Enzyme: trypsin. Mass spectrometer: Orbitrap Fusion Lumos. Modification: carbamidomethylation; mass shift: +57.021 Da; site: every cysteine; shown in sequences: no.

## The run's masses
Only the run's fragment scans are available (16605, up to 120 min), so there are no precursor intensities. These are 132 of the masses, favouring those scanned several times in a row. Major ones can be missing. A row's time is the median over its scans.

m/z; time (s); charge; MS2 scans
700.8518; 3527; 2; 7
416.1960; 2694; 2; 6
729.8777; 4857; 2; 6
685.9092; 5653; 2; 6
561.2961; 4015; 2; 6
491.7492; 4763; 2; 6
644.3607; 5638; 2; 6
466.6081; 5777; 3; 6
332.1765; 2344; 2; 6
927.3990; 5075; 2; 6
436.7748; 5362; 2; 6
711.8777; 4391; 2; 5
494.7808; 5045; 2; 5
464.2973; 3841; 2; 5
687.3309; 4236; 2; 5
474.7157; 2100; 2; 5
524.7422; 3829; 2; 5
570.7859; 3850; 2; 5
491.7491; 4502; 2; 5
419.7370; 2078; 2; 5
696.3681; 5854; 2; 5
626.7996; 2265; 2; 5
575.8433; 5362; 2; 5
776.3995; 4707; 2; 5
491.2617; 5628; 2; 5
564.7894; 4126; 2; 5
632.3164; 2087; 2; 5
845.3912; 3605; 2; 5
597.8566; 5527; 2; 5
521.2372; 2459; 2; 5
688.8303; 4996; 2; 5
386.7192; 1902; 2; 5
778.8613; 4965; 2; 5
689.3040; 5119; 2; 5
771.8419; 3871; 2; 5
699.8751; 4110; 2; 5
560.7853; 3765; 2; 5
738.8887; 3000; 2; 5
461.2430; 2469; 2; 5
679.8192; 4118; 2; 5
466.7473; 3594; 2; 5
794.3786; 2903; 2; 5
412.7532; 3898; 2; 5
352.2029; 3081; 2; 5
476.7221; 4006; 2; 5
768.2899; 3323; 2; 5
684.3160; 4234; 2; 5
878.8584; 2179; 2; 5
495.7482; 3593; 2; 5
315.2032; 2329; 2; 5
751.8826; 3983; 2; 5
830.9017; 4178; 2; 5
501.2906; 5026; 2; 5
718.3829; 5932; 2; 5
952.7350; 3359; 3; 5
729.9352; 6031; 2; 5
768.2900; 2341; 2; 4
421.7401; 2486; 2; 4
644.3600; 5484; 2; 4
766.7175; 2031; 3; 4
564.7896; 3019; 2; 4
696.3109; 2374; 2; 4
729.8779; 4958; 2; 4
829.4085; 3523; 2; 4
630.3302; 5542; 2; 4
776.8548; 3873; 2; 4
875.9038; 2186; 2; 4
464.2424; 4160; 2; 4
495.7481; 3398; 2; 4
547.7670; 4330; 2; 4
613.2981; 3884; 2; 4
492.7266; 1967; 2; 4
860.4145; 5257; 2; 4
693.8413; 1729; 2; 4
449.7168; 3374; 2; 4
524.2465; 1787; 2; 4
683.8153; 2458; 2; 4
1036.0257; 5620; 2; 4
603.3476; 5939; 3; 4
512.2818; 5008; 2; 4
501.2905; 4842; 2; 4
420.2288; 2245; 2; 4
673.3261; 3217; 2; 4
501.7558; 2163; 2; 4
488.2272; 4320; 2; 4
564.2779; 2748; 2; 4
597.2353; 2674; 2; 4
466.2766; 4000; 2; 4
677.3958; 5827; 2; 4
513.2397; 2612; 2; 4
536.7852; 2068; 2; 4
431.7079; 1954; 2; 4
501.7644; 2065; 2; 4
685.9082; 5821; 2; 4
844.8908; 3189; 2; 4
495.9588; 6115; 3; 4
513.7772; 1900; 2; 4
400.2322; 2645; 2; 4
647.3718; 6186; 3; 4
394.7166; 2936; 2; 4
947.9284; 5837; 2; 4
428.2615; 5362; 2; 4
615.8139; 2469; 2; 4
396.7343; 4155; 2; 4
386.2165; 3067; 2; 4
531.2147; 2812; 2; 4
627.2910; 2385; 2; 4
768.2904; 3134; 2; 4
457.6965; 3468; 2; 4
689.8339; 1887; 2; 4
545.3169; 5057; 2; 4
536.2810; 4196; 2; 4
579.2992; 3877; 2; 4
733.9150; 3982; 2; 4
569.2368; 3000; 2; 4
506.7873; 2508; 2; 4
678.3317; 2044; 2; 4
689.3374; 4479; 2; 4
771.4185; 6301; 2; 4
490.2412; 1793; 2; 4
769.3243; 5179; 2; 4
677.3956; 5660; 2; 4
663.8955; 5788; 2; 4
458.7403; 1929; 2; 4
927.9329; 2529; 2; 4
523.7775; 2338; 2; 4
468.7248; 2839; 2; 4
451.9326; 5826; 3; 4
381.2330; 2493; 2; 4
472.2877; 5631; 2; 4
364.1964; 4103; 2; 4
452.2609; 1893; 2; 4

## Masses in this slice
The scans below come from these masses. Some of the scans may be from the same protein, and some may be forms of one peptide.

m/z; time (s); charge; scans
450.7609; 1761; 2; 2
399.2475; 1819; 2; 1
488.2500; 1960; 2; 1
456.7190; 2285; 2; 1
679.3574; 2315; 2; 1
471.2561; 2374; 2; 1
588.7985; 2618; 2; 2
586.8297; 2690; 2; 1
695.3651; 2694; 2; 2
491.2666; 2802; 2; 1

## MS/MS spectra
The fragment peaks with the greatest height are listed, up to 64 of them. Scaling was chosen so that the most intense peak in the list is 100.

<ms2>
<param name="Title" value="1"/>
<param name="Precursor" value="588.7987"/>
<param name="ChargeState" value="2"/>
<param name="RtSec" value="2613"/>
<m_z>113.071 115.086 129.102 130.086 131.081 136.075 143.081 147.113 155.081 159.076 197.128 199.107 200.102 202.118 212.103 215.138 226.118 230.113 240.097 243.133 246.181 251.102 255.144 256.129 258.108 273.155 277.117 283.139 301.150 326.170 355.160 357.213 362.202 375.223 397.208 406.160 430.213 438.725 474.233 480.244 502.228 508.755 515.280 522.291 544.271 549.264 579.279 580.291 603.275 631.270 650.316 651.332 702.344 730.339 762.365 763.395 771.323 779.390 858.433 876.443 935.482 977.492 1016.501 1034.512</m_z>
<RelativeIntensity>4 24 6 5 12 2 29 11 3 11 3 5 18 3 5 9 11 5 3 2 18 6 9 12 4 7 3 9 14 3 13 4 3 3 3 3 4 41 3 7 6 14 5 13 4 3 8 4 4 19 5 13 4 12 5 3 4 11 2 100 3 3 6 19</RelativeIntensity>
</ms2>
Top candidate: AAGTPQEFEVK
ID confidence: 99%
Competing matches: none
Peak assignments:
m/z 876.44: y7
m/z 438.73: y7²⁺
m/z 143.08: b2
m/z 115.09: a2
m/z 1034.51: y9
m/z 631.27: internal-PQEFE
m/z 246.18: y2
m/z 200.10: b3
m/z 301.15: b4
m/z 508.76: y9-H2O²⁺
m/z 355.16: internal-PQE
m/z 651.33: y5
m/z 522.29: y4
m/z 730.34: internal-PQEFEV
m/z 256.13: internal-GTP
m/z 131.08: internal-GT-CO
m/z 159.08: internal-GT
m/z 147.11: y1
m/z 779.39: y6
m/z 226.12: internal-PQ
m/z 283.14: b4-H2O
m/z 273.16: a4
m/z 480.24: y8-H2O²⁺
m/z 129.10: y1-H2O
m/z 502.23: internal-PQEF
m/z 1016.50: y9-H2O
m/z 212.10: internal-AGT-H2O
m/z 130.09: y1-NH3
m/z 230.11: internal-AGT
m/z 762.37: y6-NH3
m/z 199.11: internal-TP
m/z 357.21: y3-H2O
m/z 430.21: y7-NH3²⁺
m/z 544.27: y10-H2O²⁺
m/z 258.11: internal-QE
m/z 375.22: y3
m/z 977.49: y8
m/z 240.10: internal-QE-H2O
m/z 326.17: y5²⁺
m/z 406.16: internal-EFE
m/z 277.12: internal-EF
m/z 858.43: y7-H2O

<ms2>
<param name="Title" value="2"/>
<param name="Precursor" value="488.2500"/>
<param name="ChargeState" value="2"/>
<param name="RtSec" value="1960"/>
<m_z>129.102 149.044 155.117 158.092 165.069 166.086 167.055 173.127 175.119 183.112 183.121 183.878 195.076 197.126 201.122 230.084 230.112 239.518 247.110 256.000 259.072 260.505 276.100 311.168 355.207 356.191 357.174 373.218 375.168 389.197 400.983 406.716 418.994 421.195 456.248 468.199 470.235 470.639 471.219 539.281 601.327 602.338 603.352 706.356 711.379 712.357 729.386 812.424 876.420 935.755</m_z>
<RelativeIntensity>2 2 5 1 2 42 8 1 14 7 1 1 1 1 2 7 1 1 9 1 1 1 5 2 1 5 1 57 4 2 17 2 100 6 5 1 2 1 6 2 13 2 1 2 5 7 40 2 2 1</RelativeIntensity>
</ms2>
Top candidate: VM(+15.99)QLDPTR
ID confidence: 99%
Competing matches: none
Peak assignments:
m/z 373.22: y3
m/z 729.39: y6
m/z 175.12: y1
m/z 601.33: y5
m/z 247.11: b2
m/z 183.11: b2-CH4SO
m/z 712.36: y6-NH3
m/z 276.10: internal-M(+15.99)Q
m/z 356.19: y3-NH3
m/z 711.38: y6-H2O
m/z 456.25: parent-CH4SO²⁺
m/z 375.17: b3
m/z 470.24: y4-H2O
m/z 602.34: y5 isotope
m/z 539.28: b5-CH4SO
m/z 812.42: y7-CH4SO
m/z 311.17: b3-CH4SO
m/z 876.42: y7
m/z 357.17: internal-QLD
m/z 355.21: y3-H2O
m/z 158.09: y1-NH3

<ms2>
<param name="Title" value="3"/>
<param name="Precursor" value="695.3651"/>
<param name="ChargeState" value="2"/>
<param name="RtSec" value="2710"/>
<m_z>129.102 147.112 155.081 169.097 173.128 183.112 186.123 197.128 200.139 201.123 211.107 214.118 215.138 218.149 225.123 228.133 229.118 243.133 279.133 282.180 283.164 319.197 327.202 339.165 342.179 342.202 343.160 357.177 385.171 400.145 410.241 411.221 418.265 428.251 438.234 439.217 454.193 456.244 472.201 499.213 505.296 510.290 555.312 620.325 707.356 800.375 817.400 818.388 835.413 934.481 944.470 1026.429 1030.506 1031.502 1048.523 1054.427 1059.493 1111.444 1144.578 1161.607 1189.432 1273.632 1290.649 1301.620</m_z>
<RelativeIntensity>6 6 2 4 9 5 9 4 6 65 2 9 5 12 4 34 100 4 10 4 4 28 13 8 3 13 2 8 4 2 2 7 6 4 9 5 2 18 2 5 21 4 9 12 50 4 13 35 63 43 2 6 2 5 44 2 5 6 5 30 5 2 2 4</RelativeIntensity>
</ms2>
Top candidate: VELNVQSDSVTAK
ID confidence: 99%
Competing matches: none
Peak assignments:
m/z 229.12: b2
m/z 201.12: a2
m/z 835.41: y8
m/z 707.36: y7
m/z 1048.52: y10
m/z 934.48: y9
m/z 818.39: y8-NH3
m/z 228.13: internal-LN
m/z 1161.61: y11
m/z 319.20: y3
m/z 505.30: y5
m/z 456.24: b4
m/z 327.20: internal-LNV
m/z 817.40: y8-H2O
m/z 342.20: b3
m/z 620.33: y6
m/z 218.15: y2
m/z 186.12: internal-NV-CO
m/z 214.12: internal-NV
m/z 555.31: b5
m/z 438.23: b4-H2O
m/z 357.18: internal-ELN
m/z 339.17: internal-ELN-H2O
m/z 418.27: y4
m/z 147.11: y1
m/z 200.14: y2-H2O
m/z 129.10: y1-H2O
m/z 439.22: b4-NH3
m/z 1031.50: y10-NH3
m/z 215.14: internal-EL-CO
m/z 1144.58: y11-NH3
m/z 428.25: a4
m/z 225.12: internal-EL-H2O
m/z 243.13: internal-EL
m/z 342.18: internal-NVQ
m/z 1273.63: y12-NH3
m/z 1030.51: y10-H2O
m/z 211.11: b2-H2O
m/z 1290.65: y12

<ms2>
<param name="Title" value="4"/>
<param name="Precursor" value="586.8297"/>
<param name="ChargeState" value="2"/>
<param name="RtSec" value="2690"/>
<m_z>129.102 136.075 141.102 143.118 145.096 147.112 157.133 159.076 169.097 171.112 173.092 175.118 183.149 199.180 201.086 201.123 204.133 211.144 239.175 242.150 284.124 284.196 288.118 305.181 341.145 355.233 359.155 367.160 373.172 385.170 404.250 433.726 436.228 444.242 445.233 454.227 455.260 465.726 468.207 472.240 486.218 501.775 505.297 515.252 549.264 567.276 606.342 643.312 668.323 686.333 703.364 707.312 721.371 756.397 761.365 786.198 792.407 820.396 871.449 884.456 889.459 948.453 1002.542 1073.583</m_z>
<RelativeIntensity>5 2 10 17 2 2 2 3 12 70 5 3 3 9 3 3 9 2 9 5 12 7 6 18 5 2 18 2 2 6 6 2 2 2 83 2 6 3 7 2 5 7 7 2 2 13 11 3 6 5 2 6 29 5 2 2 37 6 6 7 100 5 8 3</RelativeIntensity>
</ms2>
Top candidate: VALPADTTVTGK
ID confidence: 99%
Competing matches: none
Peak assignments:
m/z 889.46: y9
m/z 445.23: y9²⁺
m/z 171.11: b2
m/z 792.41: y8
m/z 721.37: y7
m/z 305.18: y3
m/z 143.12: a2
m/z 284.12: internal-PAD
m/z 169.10: internal-PA
m/z 606.34: y6
m/z 141.10: internal-PA-CO
m/z 204.13: y2
m/z 1002.54: y10
m/z 284.20: b3
m/z 505.30: y5
m/z 501.78: y10²⁺
m/z 288.12: internal-ADT
m/z 871.45: y9-H2O
m/z 385.17: internal-PADT
m/z 404.25: y4
m/z 129.10: y1-H2O
m/z 486.22: internal-PADTT
m/z 183.15: internal-LP-CO
m/z 1073.58: y11
m/z 159.08: internal-TG
m/z 201.12: internal-TV
m/z 436.23: y9-H2O²⁺
m/z 211.14: internal-LP
m/z 703.36: y7-H2O
m/z 147.11: y1

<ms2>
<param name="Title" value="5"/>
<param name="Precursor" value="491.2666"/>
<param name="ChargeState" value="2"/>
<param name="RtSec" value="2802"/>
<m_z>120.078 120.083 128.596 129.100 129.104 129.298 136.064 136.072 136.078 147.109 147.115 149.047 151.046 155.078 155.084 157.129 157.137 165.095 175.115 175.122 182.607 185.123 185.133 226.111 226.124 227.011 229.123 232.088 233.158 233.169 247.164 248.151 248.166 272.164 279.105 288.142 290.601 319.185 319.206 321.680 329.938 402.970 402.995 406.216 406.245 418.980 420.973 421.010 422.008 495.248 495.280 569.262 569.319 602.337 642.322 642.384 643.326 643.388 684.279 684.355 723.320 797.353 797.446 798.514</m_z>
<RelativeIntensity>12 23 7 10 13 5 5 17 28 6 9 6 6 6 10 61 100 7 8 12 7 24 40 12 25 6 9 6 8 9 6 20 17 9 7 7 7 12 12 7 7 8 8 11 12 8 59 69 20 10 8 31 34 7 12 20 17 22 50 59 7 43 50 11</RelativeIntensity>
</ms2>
Top candidate: ALIDYSATK
ID confidence: 99%
Competing matches: none
Peak assignments:
m/z 157.14: a2
m/z 185.13: b2
m/z 136.08: imm Y
m/z 248.17: y2
m/z 129.10: y1-H2O
m/z 319.21: y3
m/z 406.25: y4
m/z 147.12: y1

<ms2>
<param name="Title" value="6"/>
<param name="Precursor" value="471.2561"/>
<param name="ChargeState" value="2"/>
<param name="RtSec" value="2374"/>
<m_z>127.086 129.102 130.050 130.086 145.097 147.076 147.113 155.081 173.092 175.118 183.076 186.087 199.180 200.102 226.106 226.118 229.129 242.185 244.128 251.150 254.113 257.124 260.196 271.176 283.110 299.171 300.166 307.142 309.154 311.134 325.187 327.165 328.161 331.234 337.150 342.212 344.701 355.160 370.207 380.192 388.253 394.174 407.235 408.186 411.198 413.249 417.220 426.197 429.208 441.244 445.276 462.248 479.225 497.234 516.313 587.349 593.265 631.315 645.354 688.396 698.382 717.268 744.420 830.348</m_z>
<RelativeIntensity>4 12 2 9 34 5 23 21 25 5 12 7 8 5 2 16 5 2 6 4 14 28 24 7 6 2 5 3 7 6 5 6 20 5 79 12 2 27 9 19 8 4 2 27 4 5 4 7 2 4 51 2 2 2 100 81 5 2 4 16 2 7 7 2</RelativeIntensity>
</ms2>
Top candidate: (-17.03)-QAATAAGGAIK
ID confidence: 99%
Competing matches: none
Peak assignments:
m/z 516.31: y6
m/z 587.35: y7
m/z 337.15: b4-H2O
m/z 445.28: y5
m/z 145.10: internal-AT-CO
m/z 257.12: internal-AAGG
m/z 355.16: b4
m/z 408.19: b5-H2O
m/z 173.09: internal-AT
m/z 260.20: y2
m/z 147.11: y1
m/z 155.08: a2
m/z 226.12: a3
m/z 688.40: y8
m/z 254.11: b3
m/z 183.08: b2
m/z 129.10: y1-H2O
m/z 130.09: y1-NH3
m/z 388.25: y4
m/z 426.20: b5
m/z 186.09: internal-AGG
m/z 327.17: a4
m/z 244.13: internal-AAT
m/z 200.10: internal-AAG
m/z 331.23: y3
m/z 593.27: b8-H2O
m/z 242.19: y2-H2O
m/z 344.70: y8²⁺
m/z 462.25: parent-H2O²⁺
m/z 299.17: internal-GGAI
m/z 479.23: b6-H2O
m/z 497.23: b6

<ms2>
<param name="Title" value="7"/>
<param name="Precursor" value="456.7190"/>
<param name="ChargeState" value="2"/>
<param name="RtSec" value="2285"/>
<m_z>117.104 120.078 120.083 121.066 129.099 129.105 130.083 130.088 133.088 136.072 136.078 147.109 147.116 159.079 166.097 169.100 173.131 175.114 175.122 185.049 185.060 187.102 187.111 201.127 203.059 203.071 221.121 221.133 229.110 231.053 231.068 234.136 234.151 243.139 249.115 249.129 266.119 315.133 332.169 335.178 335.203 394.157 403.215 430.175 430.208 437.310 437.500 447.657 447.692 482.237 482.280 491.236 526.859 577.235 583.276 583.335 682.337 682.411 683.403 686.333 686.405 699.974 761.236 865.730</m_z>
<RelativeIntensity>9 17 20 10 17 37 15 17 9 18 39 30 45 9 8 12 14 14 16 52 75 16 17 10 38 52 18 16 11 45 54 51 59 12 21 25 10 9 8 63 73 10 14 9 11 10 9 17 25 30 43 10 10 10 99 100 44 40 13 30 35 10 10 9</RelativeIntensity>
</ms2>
Top candidate: DDVTFTSK
ID confidence: 99%
Competing matches: none
Peak assignments:
m/z 583.34: y5
m/z 335.20: y3
m/z 234.15: y2
m/z 231.07: b2
m/z 203.07: a2
m/z 147.12: y1
m/z 482.28: y4
m/z 682.41: y6
m/z 129.11: y1-H2O
m/z 120.08: imm F
m/z 130.09: y1-NH3
m/z 683.40: y6 isotope

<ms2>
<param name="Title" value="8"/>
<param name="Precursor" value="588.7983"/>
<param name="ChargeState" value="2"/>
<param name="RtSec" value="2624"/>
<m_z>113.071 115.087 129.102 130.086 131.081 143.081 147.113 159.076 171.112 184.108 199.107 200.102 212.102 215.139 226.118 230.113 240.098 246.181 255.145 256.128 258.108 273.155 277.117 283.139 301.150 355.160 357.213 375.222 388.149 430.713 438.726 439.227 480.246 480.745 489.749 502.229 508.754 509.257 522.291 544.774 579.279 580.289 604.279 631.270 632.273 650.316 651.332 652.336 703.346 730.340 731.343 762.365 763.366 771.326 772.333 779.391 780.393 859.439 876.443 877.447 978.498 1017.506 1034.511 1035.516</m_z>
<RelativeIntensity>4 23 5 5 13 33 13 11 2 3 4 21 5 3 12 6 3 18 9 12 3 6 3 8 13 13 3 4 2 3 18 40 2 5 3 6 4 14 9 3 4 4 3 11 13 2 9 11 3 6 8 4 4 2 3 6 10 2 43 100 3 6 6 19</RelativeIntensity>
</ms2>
The same precursor as scan 1 and at about the same time. Shared peaks include that scan's y2, y3, y4, y5, y6, y7, y7²⁺ and y9.
Top candidate: AAGTPQEFEVK
ID confidence: 99%
Competing matches: none
Peak assignments:
m/z 876.44: y7
m/z 143.08: b2
m/z 115.09: a2
m/z 200.10: b3
m/z 246.18: y2
m/z 438.73: y7²⁺
m/z 355.16: internal-PQE
m/z 131.08: internal-GT-CO
m/z 301.15: b4
m/z 147.11: y1
m/z 256.13: internal-GTP
m/z 226.12: internal-PQ
m/z 631.27: internal-PQEFE
m/z 159.08: internal-GT
m/z 651.33: y5
m/z 522.29: y4
m/z 283.14: b4-H2O
m/z 779.39: y6
m/z 730.34: internal-PQEFEV
m/z 502.23: internal-PQEF
m/z 1034.51: y9
m/z 273.16: a4
m/z 230.11: internal-AGT
m/z 212.10: internal-AGT-H2O
m/z 130.09: y1-NH3
m/z 129.10: y1-H2O
m/z 199.11: internal-TP
m/z 508.75: y9-H2O²⁺
m/z 580.29: parent-NH3²⁺
m/z 375.22: y3
m/z 762.37: y6-NH3
m/z 258.11: internal-QE
m/z 357.21: y3-H2O
m/z 277.12: internal-EF
m/z 240.10: internal-QE-H2O
m/z 480.25: y8-H2O²⁺
m/z 171.11: internal-TP-CO

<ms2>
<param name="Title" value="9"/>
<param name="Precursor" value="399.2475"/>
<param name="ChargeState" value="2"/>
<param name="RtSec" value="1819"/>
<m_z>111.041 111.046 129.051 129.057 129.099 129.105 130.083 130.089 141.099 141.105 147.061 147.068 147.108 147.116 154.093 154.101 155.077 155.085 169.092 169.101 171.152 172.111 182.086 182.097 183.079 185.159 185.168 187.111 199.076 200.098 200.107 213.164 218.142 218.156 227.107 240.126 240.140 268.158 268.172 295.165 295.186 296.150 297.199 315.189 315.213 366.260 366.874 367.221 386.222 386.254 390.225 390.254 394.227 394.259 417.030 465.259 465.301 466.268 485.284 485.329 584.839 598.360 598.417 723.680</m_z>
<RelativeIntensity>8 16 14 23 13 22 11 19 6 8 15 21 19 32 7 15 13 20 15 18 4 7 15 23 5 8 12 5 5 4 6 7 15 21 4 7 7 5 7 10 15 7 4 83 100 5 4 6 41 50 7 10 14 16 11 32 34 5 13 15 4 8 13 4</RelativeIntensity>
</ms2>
Top candidate: QALVAPAK
ID confidence: 99%
Competing matches: none
Peak assignments:
m/z 315.21: y3
m/z 386.25: y4
m/z 465.30: b5-H2O
m/z 147.12: y1
m/z 182.10: b2-H2O
m/z 129.11: y1-H2O
m/z 218.16: y2
m/z 130.09: y1-NH3
m/z 394.26: b4-H2O
m/z 485.33: y5
m/z 295.19: b3-H2O
m/z 598.42: y6
m/z 390.25: parent-H2O²⁺
m/z 240.14: internal-APA
m/z 172.11: a2
m/z 268.17: internal-VAP
m/z 200.11: b2
m/z 466.27: b5-NH3
m/z 183.08: b2-NH3
m/z 297.20: y3-H2O

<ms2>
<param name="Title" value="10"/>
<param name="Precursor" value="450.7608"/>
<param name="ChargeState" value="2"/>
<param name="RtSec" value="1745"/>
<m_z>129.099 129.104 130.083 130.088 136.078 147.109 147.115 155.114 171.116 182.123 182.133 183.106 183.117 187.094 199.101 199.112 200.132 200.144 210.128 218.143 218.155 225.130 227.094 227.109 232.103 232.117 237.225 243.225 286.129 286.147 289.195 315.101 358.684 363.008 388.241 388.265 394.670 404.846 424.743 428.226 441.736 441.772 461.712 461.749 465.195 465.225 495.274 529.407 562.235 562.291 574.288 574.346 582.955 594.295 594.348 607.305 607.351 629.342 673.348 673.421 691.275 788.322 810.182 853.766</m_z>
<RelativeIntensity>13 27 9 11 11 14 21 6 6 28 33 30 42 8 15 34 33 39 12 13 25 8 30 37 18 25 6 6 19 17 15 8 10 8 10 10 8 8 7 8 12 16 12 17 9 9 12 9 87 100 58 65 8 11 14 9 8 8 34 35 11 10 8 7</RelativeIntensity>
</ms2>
Top candidate: QVVGEVAAK
ID confidence: 90%
Competing matches: none
Peak assignments:
m/z 200.14: a2
m/z 129.10: y1-H2O
m/z 218.16: y2
m/z 147.12: y1
m/z 441.77: parent-H2O²⁺
m/z 289.20: y3
m/z 594.35: b6-H2O
m/z 210.13: b2-H2O
m/z 495.27: b5-H2O
m/z 130.09: y1-NH3
m/z 388.27: y4

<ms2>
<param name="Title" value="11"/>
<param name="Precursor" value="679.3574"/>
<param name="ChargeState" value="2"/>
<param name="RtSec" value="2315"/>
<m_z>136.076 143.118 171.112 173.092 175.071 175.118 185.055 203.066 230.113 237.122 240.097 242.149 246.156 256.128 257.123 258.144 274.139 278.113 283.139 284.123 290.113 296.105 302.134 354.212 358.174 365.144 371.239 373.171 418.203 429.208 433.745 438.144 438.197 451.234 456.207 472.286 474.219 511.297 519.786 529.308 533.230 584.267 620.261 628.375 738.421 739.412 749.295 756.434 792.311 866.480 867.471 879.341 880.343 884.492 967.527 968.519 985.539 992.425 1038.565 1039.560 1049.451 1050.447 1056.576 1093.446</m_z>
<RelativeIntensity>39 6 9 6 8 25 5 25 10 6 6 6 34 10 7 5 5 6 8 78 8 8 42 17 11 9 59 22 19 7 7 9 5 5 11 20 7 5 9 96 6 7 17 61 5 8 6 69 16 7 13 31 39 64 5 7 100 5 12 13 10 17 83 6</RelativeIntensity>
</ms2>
Top candidate: DSVATQQVGTPVR
ID confidence: 99%
Competing matches: none
Peak assignments:
m/z 985.54: y9
m/z 529.31: y5
m/z 1056.58: y10
m/z 284.12: b3-H2O
m/z 756.43: y7
m/z 884.49: y8
m/z 628.38: y6
m/z 371.24: y3
m/z 302.13: b3
m/z 175.12: y1
m/z 203.07: b2
m/z 373.17: b4
m/z 472.29: y4
m/z 354.21: y3-NH3
m/z 867.47: y8-NH3
m/z 1039.56: y10-H2O isotope
m/z 1038.57: y10-H2O
m/z 358.17: internal-TQQ
m/z 456.21: b5-H2O
m/z 256.13: internal-GTP
m/z 230.11: internal-TQ
m/z 519.79: y10-H2O²⁺
m/z 171.11: internal-VA
m/z 175.07: a2
m/z 739.41: y7-NH3
m/z 474.22: b5
m/z 433.75: y8-H2O²⁺
m/z 429.21: internal-ATQQ
m/z 584.27: b6-H2O
m/z 866.48: y8-H2O
m/z 257.12: internal-QQ
m/z 968.52: y9-NH3
m/z 143.12: internal-VA-CO
m/z 173.09: internal-AT
m/z 738.42: y7-H2O
m/z 967.53: y9-H2O
m/z 511.30: y5-H2O
m/z 274.14: a3
m/z 185.06: b2-H2O
m/z 258.14: internal-SVA

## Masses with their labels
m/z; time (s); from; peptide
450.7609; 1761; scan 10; QVVGEVAAK
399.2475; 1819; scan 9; QALVAPAK
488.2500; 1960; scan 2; VM(+15.99)QLDPTR
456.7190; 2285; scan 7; DDVTFTSK
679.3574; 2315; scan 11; DSVATQQVGTPVR
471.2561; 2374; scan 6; (-17.03)-QAATAAGGAIK
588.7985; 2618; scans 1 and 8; AAGTPQEFEVK
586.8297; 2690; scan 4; VALPADTTVTGK
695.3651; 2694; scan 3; VELNVQSDSVTAK
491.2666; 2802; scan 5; ALIDYSATK